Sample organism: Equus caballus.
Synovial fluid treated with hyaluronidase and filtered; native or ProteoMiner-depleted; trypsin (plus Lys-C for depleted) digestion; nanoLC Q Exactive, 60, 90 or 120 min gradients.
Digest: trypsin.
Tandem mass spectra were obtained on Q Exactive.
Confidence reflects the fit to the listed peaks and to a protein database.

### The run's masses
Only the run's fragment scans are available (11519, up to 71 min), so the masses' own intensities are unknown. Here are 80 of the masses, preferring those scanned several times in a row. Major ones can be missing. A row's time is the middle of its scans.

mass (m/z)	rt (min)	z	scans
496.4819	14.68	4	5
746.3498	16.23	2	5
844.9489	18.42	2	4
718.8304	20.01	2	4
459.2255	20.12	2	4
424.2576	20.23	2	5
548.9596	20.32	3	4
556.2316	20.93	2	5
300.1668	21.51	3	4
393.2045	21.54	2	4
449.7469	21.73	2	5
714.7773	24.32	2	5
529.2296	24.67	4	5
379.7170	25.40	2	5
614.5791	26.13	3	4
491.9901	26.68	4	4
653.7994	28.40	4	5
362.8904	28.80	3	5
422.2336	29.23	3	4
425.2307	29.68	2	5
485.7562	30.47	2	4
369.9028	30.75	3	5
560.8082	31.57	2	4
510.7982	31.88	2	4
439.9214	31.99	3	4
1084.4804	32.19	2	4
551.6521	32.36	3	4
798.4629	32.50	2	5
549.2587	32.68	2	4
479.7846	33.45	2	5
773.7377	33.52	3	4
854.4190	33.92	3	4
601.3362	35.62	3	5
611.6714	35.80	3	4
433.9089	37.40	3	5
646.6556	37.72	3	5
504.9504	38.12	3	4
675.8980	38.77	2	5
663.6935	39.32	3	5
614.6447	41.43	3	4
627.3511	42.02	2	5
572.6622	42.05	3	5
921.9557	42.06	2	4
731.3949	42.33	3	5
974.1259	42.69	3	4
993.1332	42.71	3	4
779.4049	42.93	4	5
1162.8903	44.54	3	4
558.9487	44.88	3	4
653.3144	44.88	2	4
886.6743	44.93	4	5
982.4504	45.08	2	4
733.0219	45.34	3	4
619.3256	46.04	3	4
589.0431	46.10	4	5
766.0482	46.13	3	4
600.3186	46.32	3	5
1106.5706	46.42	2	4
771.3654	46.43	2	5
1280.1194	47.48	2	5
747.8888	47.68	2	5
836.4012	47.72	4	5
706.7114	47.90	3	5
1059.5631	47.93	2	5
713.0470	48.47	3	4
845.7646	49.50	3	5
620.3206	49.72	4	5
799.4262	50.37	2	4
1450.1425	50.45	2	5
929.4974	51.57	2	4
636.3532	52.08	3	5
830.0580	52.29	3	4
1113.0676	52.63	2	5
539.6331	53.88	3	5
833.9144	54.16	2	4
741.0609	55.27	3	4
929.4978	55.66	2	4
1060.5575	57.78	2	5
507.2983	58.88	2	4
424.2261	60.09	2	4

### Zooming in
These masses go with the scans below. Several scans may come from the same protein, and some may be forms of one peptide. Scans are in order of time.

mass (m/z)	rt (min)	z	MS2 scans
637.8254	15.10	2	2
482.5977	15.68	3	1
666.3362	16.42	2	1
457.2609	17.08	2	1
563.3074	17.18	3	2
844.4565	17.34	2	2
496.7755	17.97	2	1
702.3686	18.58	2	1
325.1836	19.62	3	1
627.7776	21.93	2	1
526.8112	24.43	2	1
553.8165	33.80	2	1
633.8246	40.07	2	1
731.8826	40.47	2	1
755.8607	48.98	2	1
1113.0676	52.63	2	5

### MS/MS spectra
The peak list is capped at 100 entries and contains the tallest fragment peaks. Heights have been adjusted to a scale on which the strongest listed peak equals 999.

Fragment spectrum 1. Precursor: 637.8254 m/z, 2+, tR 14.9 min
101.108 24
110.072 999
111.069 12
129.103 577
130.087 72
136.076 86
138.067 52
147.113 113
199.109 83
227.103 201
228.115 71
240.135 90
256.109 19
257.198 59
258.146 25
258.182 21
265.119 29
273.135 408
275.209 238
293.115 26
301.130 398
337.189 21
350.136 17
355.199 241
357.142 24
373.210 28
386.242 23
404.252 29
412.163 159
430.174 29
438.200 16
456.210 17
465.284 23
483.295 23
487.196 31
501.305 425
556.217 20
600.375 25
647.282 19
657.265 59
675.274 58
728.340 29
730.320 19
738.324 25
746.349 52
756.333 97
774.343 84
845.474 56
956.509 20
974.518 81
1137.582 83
Annotated peaks: 147.113 = y1 +K; 275.209 = y2 +K; 404.252 = y3 +E; 501.305 = y4 +P; 600.375 = y5 +V; 845.474 = y8 +GST; 974.518 = y9 +E; 1137.582 = y10 +Y; 301.130 = b2 +HY; 430.174 = b3 +E; 487.196 = b4 +G; 675.274 = b6 +ST; 774.343 = b7 +V; 129.103 = y1-18; 130.087 = y1-17; 257.198 = y2-18; 258.182 = y2-17; 386.242 = y3-18; 483.295 = y4-18; 956.509 = y9-18; 412.163 = b3-18; 556.217 = b5-18; 657.265 = b6-18; 756.333 = b7-18; 273.135 = a2; 647.282 = a6; 746.349 = a7; 199.109 = int(PE-28); 227.103 = int(PE); 240.135 = int(EK-18); 258.146 = int(EK); 265.119 = int(YE-28); 293.115 = int(YE); 337.189 = int(PEK-18); 350.136 = int(YEG); 355.199 = int(PEK); 101.108 = imm. K; 110.072 = imm. H; 136.076 = imm. Y
Best match: HYEGSTVPEKK, probability 99%

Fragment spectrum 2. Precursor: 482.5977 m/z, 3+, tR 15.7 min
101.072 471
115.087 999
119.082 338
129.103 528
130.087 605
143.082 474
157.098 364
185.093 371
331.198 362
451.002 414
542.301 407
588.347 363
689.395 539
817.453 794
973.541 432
Annotated peaks: 331.198 = y3 +PSK; 588.347 = y5 +TR; 689.395 = y6 +T; 817.453 = y7 +Q; 973.541 = y9 +GV; 143.082 = b2 +AA; 129.103 = y1-18; 130.087 = y1-17; 157.098 = y3-18^2; 542.301 = y10-18^2; 115.087 = a2; 185.093 = int(PS); 101.072 = imm. Q
Best match: AATTQGVQTTRPSK, probability 90%

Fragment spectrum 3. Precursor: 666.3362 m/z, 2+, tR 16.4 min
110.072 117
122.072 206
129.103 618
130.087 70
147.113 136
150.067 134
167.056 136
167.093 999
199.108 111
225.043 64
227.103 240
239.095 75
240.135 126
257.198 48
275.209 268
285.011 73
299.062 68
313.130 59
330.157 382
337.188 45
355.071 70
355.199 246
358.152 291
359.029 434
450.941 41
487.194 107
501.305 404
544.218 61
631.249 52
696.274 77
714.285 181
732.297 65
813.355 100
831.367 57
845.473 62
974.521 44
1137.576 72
Relative to scan 1, this peptide measures about 57.02 Da heavier. Recurring here: scan 1's y1, y2, y4, y8, y9 and y10. Moved by the same mass: scan 1's b2 to 358.152, b3 to 487.194, b4 to 544.218, b6 to 732.297, b7 to 831.367.
Annotated peaks: 147.113 = y1 +K; 275.209 = y2 +K; 501.305 = y4 +PE; 845.473 = y8; 974.521 = y9 +E; 1137.576 = y10 +Y; 358.152 = b2 +[+57.0215]-HY; 487.194 = b3 +E; 544.218 = b4 +G; 631.249 = b5 +S; 732.297 = b6 +T; 831.367 = b7 +V; 129.103 = y1-18; 130.087 = y1-17; 257.198 = y2-18; 714.285 = b6-18; 813.355 = b7-18; 167.093 = a1; 330.157 = a2; 199.108 = int(PE-28); 227.103 = int(PE); 337.188 = int(PEK-18); 355.199 = int(PEK); 110.072 = imm. H
Best match: [+57.0215]-HYEGSTVPEKK, probability 70% or H[+57.0215]YEGSTVPEKK, probability 20%
Positional isomers that this scan does not fully resolve.

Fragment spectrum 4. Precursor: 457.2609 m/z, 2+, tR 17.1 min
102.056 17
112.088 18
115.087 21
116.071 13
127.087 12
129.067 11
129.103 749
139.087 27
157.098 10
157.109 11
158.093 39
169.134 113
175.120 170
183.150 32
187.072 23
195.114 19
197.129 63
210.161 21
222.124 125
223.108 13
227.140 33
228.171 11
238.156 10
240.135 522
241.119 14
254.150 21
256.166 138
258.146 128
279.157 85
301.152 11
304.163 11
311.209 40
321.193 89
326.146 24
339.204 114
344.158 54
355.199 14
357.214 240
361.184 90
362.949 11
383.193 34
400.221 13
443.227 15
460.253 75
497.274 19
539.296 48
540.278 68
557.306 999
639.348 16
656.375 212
Annotated peaks: 175.120 = y1 +R; 304.163 = y2 +E; 361.184 = y3 +G; 460.253 = y4 +V; 557.306 = y5 +P; 279.157 = y5^2; 656.375 = y6 +V; 258.146 = b2 +EK; 357.214 = b3 +V; 157.109 = y1-18; 158.093 = y1-17; 344.158 = y3-17; 443.227 = y4-17; 539.296 = y5-18; 540.278 = y5-17; 639.348 = y6-17; 240.135 = b2-18; 241.119 = b2-17; 339.204 = b3-18; 102.056 = a1; 129.103 = int(VG-28); 157.098 = int(VG); 169.134 = int(VP-28); 187.072 = int(GE); 197.129 = int(VP); 228.171 = int(KV); 254.150 = int(PVG); 383.193 = int(PVGE); 112.088 = imm. R-17
Best match: EKVPVGER, probability 99%

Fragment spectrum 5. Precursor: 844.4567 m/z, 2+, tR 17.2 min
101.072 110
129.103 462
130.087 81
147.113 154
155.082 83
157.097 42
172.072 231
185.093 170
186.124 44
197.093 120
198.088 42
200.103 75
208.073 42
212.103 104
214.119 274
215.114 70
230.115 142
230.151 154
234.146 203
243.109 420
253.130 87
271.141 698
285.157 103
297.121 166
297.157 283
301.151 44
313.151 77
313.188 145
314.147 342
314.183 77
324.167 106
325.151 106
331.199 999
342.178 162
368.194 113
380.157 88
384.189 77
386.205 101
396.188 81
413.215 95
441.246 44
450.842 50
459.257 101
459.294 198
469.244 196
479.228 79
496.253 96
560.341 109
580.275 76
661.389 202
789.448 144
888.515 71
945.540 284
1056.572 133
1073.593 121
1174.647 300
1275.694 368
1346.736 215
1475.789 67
Annotated peaks: 147.113 = y1 +K; 234.146 = y2 +S; 331.199 = y3 +P; 459.294 = y4 +K; 560.341 = y5 +T; 661.389 = y6 +T; 789.448 = y7 +Q; 888.515 = y8 +V; 945.540 = y9 +G; 1073.593 = y10 +Q; 1174.647 = y11 +T; 1275.694 = y12 +T; 1346.736 = y13 +A; 214.119 = b2 +VN; 271.141 = b3 +G; 342.178 = b4 +A; 413.215 = b5 +A; 129.103 = y1-18; 130.087 = y1-17; 313.188 = y3-18; 1056.572 = y10-17; 197.093 = b2-17; 253.130 = b3-18; 324.167 = b4-18; 325.151 = b4-17; 396.188 = b5-17; 496.253 = b6-18; 186.124 = a2; 314.183 = a4; 157.097 = int(GV); 172.072 = int(NG); 185.093 = int(PS); 200.103 = int(GAA); 212.103 = int(TQ-18); 230.115 = int(TQ); 230.151 = int(TK); 243.109 = int(NGA); 285.157 = int(QGV); 301.151 = int(GAAT); 314.147 = int(NGAA); 386.205 = int(TQGV); 459.257 = int(QTTK); 101.072 = imm. Q
Best match: VNGAATTQGVQTTKPSK, probability 99%

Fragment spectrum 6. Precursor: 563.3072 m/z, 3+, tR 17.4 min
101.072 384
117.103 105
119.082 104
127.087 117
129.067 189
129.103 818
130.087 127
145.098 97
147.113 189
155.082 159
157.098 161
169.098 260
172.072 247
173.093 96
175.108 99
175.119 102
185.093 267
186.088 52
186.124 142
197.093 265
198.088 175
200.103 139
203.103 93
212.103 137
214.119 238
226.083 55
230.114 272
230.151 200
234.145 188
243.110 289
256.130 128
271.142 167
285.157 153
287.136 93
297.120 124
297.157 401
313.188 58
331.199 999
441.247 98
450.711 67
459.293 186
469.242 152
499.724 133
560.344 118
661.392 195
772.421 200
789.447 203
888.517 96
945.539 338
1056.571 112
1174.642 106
The same neutral mass as scan 5, in a different charge state and at about the same time. The peaks in common include scan 5's y3, y4, y5, y6, y7, y8, y9 and y11.
Annotated peaks: 147.113 = y1 +K; 234.145 = y2 +S; 331.199 = y3 +P; 459.293 = y4 +K; 230.151 = y4^2; 560.344 = y5 +T; 661.392 = y6 +T; 789.447 = y7 +Q; 888.517 = y8 +V; 945.539 = y9 +G; 1174.642 = y11 +TQ; 214.119 = b2 +VN; 271.142 = b3 +G; 129.103 = y1-18; 130.087 = y1-17; 313.188 = y3-18; 157.098 = y3-18^2; 772.421 = y7-17; 1056.571 = y10-17; 197.093 = b2-17; 186.124 = a2; 129.067 = int(GA); 145.098 = int(AT-28); 155.082 = int(AT-18); 172.072 = int(NG); 173.093 = int(AT); 175.108 = int(TT-28); 185.093 = int(PS); 186.088 = int(QG); 200.103 = int(GAA); 203.103 = int(TT); 212.103 = int(TQ-18); 230.114 = int(TQ); 243.110 = int(NGA); 285.157 = int(QGV); 287.136 = int(TQG); 101.072 = imm. Q
Best match: VNGAATTQGVQTTKPSK, probability 99%

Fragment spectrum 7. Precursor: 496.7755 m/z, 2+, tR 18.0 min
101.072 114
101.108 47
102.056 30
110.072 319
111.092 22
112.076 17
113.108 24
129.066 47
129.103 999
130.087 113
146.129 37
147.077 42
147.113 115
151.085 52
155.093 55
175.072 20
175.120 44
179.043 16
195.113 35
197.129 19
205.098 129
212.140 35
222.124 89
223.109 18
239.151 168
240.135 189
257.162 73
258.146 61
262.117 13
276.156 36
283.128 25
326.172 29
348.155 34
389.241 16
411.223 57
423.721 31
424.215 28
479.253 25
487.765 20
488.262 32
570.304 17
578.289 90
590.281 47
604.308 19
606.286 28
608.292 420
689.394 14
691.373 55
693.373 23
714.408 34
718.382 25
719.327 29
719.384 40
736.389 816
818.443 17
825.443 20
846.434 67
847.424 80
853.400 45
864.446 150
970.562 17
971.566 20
Annotated peaks: 147.113 = y1 +K; 276.156 = y2 +E; 389.241 = y3 +I; 736.389 = y6 +PVE[+21.9819]; 864.446 = y7 +Q; 257.162 = b2 +KQ; 604.308 = b5 +PVE[+21.9819]; 846.434 = b7 +IE; 423.721 = b7^2; 129.103 = y1-18; 130.087 = y1-17; 258.146 = y2-18; 718.382 = y6-18; 847.424 = y7-17; 424.215 = y7-17^2; 239.151 = b2-18; 240.135 = b2-17; 101.108 = a1; 818.443 = a7; 487.765 = precursor-18^2; 488.262 = precursor-17^2; 348.155 = int(PVE[+21.9819]); 590.281 = int(PVE[+21.9819]IE); 101.072 = imm. Q; 102.056 = imm. E
Best match: KQPVEIEK, carrying a sodium ion in place of a proton (+21.982 Da) at an undetermined site, probability 90%

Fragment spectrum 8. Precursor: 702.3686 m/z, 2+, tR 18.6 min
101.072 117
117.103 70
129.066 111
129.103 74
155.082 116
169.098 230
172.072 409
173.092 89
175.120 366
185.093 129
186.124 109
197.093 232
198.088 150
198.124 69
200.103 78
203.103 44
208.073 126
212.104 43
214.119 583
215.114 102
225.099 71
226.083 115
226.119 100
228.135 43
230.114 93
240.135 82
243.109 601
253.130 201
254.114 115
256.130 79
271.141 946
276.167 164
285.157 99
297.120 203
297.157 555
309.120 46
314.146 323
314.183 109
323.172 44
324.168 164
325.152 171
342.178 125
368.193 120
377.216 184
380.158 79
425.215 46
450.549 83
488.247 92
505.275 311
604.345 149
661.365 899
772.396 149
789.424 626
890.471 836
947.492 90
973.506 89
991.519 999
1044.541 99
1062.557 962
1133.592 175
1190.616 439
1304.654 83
Annotated peaks: 175.120 = y1 +R; 276.167 = y2 +T; 377.216 = y3 +T; 505.275 = y4 +Q; 604.345 = y5 +V; 661.365 = y6 +G; 789.424 = y7 +Q; 890.471 = y8 +T; 991.519 = y9 +T; 1062.557 = y10 +A; 1133.592 = y11 +A; 1190.616 = y12 +G; 1304.654 = y13 +N; 214.119 = b2 +VN; 271.141 = b3 +G; 342.178 = b4 +A; 488.247 = y4-17; 772.396 = y7-17; 973.506 = y9-18; 1044.541 = y10-18; 197.093 = b2-17; 253.130 = b3-18; 254.114 = b3-17; 324.168 = b4-18; 325.152 = b4-17; 186.124 = a2; 314.183 = a4; 129.066 = int(GA); 155.082 = int(AT-18); 172.072 = int(NG); 173.092 = int(AT); 185.093 = int(TT-18); 200.103 = int(GAA); 203.103 = int(TT); 212.104 = int(TQ-18); 228.135 = int(VQ); 230.114 = int(TQ); 243.109 = int(NGA); 285.157 = int(QGV); 314.146 = int(NGAA); 101.072 = imm. Q
Best match: VNGAATTQGVQTTR, probability 99%

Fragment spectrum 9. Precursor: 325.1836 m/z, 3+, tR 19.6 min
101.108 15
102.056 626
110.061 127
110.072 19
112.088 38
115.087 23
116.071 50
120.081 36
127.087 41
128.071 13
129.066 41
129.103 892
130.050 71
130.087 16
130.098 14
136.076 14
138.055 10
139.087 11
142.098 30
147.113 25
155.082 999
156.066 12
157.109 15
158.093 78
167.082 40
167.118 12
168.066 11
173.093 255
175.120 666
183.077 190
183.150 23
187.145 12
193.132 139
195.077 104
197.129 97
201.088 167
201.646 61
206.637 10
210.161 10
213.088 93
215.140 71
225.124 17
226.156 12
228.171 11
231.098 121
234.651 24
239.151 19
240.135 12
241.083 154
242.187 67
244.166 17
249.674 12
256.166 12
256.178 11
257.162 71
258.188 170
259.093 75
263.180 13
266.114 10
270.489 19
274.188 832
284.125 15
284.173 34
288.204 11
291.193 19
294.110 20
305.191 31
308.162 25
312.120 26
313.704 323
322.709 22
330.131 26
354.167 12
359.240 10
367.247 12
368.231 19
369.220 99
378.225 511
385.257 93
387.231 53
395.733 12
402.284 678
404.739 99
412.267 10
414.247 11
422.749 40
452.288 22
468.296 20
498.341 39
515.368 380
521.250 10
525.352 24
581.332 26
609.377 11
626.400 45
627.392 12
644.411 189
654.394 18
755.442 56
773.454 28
Annotated peaks: 175.120 = y1 +R; 274.188 = y2 +V; 402.284 = y3 +K; 201.646 = y3^2; 515.368 = y4 +L; 258.188 = y4^2; 644.411 = y5 +E; 322.709 = y5^2; 773.454 = y6 +E; 387.231 = y6^2; 422.749 = y7^2 +A; 201.088 = b2 +EA; 330.131 = b3 +E; 157.109 = y1-18; 158.093 = y1-17; 256.178 = y2-18; 257.162 = y2-17; 385.257 = y3-17; 193.132 = y3-17^2; 498.341 = y4-17; 249.674 = y4-17^2; 626.400 = y5-18; 313.704 = y5-18^2; 755.442 = y6-18; 378.225 = y6-18^2; 183.077 = b2-18; 312.120 = b3-18; 102.056 = a1; 173.093 = a2; 228.171 = int(KV); 231.098 = int(EE-28); 241.083 = int(EE-18); 242.187 = int(LK); 259.093 = int(EE); 101.108 = imm. K; 112.088 = imm. R-17
Best match: EAEELKVR, probability 99%

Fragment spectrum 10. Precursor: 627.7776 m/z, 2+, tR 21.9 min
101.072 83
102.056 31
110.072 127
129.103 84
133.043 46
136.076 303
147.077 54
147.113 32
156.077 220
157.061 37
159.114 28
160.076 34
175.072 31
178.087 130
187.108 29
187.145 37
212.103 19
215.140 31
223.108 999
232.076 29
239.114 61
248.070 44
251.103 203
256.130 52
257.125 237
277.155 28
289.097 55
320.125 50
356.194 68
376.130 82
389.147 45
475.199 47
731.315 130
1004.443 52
Annotated peaks: 156.077 = y1 +H; 257.125 = y2 +T; 356.194 = y3 +V; 731.315 = y6 +SC[+57.0215]Q; 1004.443 = y9 +SSV; 251.103 = b2 +SY; 239.114 = y2-18; 320.125 = b3-18; 223.108 = a2; 147.077 = int(SS-28); 157.061 = int(SS-18); 159.114 = int(SV-28); 175.072 = int(SS); 187.108 = int(SV); 248.070 = int(SC[+57.0215]); 289.097 = int(C[+57.0215]Q); 376.130 = int(SC[+57.0215]Q); 475.199 = int(VSC[+57.0215]Q); 101.072 = imm. Q; 110.072 = imm. H; 133.043 = imm. C(cam); 136.076 = imm. Y
Best match: SYSSVSC[+57.0215]QVTH, probability 99%

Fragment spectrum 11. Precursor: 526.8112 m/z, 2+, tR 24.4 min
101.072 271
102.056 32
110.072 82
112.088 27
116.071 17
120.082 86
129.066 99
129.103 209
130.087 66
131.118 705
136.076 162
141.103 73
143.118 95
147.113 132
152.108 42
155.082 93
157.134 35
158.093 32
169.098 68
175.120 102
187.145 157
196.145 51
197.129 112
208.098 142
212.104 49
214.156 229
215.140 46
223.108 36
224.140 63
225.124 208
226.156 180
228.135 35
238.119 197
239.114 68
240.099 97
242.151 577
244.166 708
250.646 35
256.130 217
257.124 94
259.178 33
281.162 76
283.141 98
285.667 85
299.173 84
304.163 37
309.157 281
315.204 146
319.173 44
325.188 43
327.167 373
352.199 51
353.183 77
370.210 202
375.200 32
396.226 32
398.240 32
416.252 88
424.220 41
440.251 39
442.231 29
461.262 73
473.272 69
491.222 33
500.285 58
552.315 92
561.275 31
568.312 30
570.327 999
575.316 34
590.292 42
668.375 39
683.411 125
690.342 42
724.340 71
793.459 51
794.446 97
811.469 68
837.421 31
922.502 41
Annotated peaks: 147.113 = y1 +K; 244.166 = y2 +P; 315.204 = y3 +A; 416.252 = y4 +T; 473.272 = y5 +G; 570.327 = y6 +P; 285.667 = y6^2; 683.411 = y7 +I; 811.469 = y8 +Q; 242.151 = b2 +LQ; 370.210 = b3 +Q; 129.103 = y1-18; 130.087 = y1-17; 226.156 = y2-18; 398.240 = y4-18; 228.135 = y5-18^2; 552.315 = y6-18; 793.459 = y8-18; 794.446 = y8-17; 922.502 = y9-17; 461.262 = y9-18^2; 224.140 = b2-18; 225.124 = b2-17; 352.199 = b3-18; 353.183 = b3-17; 214.156 = a2; 141.103 = int(AP-28); 155.082 = int(PG); 169.098 = int(AP); 238.119 = int(PGT-18); 256.130 = int(PGT); 257.124 = int(QQ); 327.167 = int(PGTA); 396.226 = int(QIPG); 424.220 = int(PGTAP); 101.072 = imm. Q
Best match: LQQIPGTAPK, probability 99%

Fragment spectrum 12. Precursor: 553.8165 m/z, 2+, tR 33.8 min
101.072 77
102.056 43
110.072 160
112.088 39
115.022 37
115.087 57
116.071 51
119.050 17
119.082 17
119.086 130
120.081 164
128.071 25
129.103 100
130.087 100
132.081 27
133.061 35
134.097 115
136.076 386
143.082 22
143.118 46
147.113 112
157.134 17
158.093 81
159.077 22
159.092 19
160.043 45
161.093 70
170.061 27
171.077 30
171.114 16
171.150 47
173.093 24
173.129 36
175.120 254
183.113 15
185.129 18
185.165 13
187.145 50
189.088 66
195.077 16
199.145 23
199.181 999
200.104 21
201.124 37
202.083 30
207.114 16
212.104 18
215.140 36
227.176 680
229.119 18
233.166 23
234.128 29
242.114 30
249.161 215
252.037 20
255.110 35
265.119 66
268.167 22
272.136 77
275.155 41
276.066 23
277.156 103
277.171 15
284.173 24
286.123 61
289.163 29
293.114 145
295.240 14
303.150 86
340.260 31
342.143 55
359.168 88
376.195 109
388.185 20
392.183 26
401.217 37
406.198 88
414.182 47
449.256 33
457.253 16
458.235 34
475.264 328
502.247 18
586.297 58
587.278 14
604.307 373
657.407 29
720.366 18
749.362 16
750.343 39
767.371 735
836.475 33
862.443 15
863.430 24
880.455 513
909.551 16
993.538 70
Annotated peaks: 175.120 = y1 +R; 475.264 = y4 +GN[+0.9840]K; 604.307 = y5 +E; 767.371 = y6 +Y; 880.455 = y7 +I; 993.538 = y8 +L; 227.176 = b2 +LL; 340.260 = b3 +I; 158.093 = y1-17; 401.217 = y3-17; 457.253 = y4-18; 458.235 = y4-17; 586.297 = y5-18; 587.278 = y5-17; 749.362 = y6-18; 750.343 = y6-17; 862.443 = y7-18; 863.430 = y7-17; 199.181 = a2; 249.161 = int(IY-28); 265.119 = int(YE-28); 277.156 = int(IY); 293.114 = int(YE); 388.185 = int(IYE-18); 406.198 = int(IYE); 102.056 = imm. E; 112.088 = imm. R-17; 136.076 = imm. Y
Best match: LLIYEGN[+0.9840]KR, probability 30%

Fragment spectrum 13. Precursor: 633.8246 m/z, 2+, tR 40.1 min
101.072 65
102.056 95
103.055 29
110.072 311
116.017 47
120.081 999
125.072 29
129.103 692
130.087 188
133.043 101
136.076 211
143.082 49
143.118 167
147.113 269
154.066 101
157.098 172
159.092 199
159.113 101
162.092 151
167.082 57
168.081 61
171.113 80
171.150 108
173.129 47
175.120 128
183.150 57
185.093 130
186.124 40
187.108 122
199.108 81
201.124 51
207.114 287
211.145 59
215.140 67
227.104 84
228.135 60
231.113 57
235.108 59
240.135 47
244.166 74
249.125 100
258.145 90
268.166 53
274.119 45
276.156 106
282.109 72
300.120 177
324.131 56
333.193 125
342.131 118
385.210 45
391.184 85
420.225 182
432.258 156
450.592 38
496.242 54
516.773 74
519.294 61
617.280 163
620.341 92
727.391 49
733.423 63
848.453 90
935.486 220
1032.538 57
Annotated peaks: 147.113 = y1 +K; 333.193 = y2 +W; 420.225 = y3 +S; 519.294 = y4 +V; 620.341 = y5 +T; 733.423 = y6 +L; 848.453 = y7 +D; 935.486 = y8 +S; 1032.538 = y9 +P; 516.773 = y9^2; 235.108 = b2 +FS; 129.103 = y1-18; 130.087 = y1-17; 207.114 = a2; 282.109 = int(PSD-18); 300.120 = int(PSD); 120.081 = imm. F; 159.092 = imm. W
Best match: FSPSDLTVSWK, probability 99%

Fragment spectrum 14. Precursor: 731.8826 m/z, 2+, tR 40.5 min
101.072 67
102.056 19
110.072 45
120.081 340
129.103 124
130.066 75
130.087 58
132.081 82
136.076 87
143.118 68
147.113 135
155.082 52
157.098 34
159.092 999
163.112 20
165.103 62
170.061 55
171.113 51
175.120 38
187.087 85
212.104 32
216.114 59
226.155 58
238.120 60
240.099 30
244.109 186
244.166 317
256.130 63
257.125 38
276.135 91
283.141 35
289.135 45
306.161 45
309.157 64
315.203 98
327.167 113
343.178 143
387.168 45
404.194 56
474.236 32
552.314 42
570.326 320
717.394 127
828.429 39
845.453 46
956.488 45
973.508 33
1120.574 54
Annotated peaks: 147.113 = y1 +K; 244.166 = y2 +P; 315.203 = y3 +A; 570.326 = y6 +PGT; 717.394 = y7 +F; 845.453 = y8 +Q; 973.508 = y9 +Q; 1120.574 = y10 +F; 157.098 = b2 +VG; 343.178 = b3 +W; 130.087 = y1-17; 226.155 = y2-18; 552.314 = y6-18; 828.429 = y8-17; 956.488 = y9-17; 129.103 = a2; 155.082 = int(PG); 216.114 = int(GW-28); 238.120 = int(PGT-18); 244.109 = int(GW); 256.130 = int(PGT); 257.125 = int(QQ); 276.135 = int(FQ); 327.167 = int(PGTA); 404.194 = int(FQQ); 101.072 = imm. Q; 120.081 = imm. F; 159.092 = imm. W
Best match: VGWFQQFPGTAPK, probability 75%

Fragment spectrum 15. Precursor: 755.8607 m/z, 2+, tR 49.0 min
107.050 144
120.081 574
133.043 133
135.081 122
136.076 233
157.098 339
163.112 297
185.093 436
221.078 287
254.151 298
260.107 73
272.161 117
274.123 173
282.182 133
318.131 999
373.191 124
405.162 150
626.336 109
Annotated peaks: 221.078 = y2 +SD; 318.131 = y3 +P; 405.162 = y4 +S; 272.161 = b3 +ATV; 254.151 = b3-18; 626.336 = b6-18; 157.098 = int(SP-28); 185.093 = int(SP); 260.107 = int(VC[+57.0215]); 274.123 = int(C[+57.0215]L); 373.191 = int(VC[+57.0215]L); 120.081 = imm. F; 133.043 = imm. C(cam)
Best match: ATVVC[+57.0215]LISDFSPSD, probability 90%

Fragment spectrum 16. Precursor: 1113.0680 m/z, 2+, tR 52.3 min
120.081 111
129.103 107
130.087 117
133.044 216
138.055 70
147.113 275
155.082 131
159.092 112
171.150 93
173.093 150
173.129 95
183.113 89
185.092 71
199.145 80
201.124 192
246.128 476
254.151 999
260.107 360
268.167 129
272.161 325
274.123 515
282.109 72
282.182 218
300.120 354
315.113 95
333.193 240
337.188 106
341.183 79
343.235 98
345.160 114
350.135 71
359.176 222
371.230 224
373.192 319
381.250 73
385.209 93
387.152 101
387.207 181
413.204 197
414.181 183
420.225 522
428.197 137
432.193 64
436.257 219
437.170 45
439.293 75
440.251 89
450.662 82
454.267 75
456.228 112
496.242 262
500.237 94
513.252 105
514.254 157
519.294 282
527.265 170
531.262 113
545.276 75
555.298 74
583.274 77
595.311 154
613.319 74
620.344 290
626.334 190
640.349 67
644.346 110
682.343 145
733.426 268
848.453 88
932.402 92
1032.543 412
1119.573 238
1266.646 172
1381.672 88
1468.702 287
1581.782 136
Against scan 15, this peptide measures about 714.41 Da heavier. The peaks in common include scan 15's b3. Moved by the same mass: scan 15's y3 to 1032.543 (y9 here), y4 to 1119.573 (y10 here).
Annotated peaks: 147.113 = y1 +K; 333.193 = y2 +W; 420.225 = y3 +S; 519.294 = y4 +V; 620.344 = y5 +T; 733.426 = y6 +L; 848.453 = y7 +D; 1032.543 = y9 +PS; 1119.573 = y10 +S; 1266.646 = y11 +F; 1381.672 = y12 +D; 1468.702 = y13 +S; 1581.782 = y14 +I; 173.093 = b2 +AT; 272.161 = b3 +V; 371.230 = b4 +V; 531.262 = b5 +C[+57.0215]; 644.346 = b6 +L; 129.103 = y1-18; 130.087 = y1-17; 155.082 = b2-18; 254.151 = b3-18; 513.252 = b5-18; 626.334 = b6-18; 343.235 = a4; 171.150 = int(VV-28); 173.129 = int(TV-28); 183.113 = int(TV-18); 185.092 = int(SP); 199.145 = int(VV); 201.124 = int(TV); 246.128 = int(C[+57.0215]L-28); 260.107 = int(VC[+57.0215]); 274.123 = int(C[+57.0215]L); 282.109 = int(PSD-18); 300.120 = int(PSD); 350.135 = int(SDF); 359.176 = int(VVC[+57.0215]); 373.192 = int(VC[+57.0215]L); 387.152 = int(SPSD); 387.207 = int(C[+57.0215]LI); 413.204 = int(PSDL); 437.170 = int(SDFS); 514.254 = int(PSDLT); 613.319 = int(PSDLTV); 120.081 = imm. F; 133.044 = imm. C(cam); 159.092 = imm. W
Best match: ATVVC[+57.0215]LISDFSPSDLTVSWK, probability 99%

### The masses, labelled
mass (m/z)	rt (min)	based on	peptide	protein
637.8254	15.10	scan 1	HYEGSTVPEKK	Haptoglobin (F6XWM5)
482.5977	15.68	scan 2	AATTQGVQTTRPSK	a variant or close relative of IGL
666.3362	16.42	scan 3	[+57.0215]-HYEGSTVPEKK (site uncertain)	Haptoglobin (F6XWM5)
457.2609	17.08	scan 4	EKVPVGER	Haptoglobin (F6XWM5)
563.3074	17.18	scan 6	VNGAATTQGVQTTKPSK	a variant or close relative of IGL
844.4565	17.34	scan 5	VNGAATTQGVQTTKPSK	a variant or close relative of IGL
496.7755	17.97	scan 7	KQPVEIEK plus a sodium ion in place of a proton (+21.982 Da), site not determined	Haptoglobin (F6XWM5)
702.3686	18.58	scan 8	VNGAATTQGVQTTR	a variant or close relative of IGL
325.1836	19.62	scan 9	EAEELKVR	Complement C3 (A0A9L0RG95)
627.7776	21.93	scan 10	SYSSVSC[+57.0215]QVTH	a variant or close relative of IGL
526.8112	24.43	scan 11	LQQIPGTAPK	a variant or close relative of IGL
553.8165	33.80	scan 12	LLIYEGN[+0.9840]KR (only a guess)	a variant or close relative of IGL, if the peptide is right
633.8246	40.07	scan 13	FSPSDLTVSWK	IGL
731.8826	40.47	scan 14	VGWFQQFPGTAPK (uncertain)	a variant or close relative of IGL, if the peptide is right
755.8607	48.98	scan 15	ATVVC[+57.0215]LISDFSPSD	IGL
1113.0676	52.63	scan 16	ATVVC[+57.0215]LISDFSPSDLTVSWK	IGL

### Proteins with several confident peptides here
- Scans 1, 3, 4 and 7: 3 peptides of Haptoglobin (LOC100067869, F6XWM5). These scans cover residues 188-195, 214-221 and 272-282 of its 366 residues.
- Scans 2, 5, 6, 8, 10, 11, 13, 15 and 16: 8 peptides of Immmunoglobulin lambda light chain variable region (IGL, A0A0A1E6F3) or of its close relatives. Scans 12 and 14 may belong here too.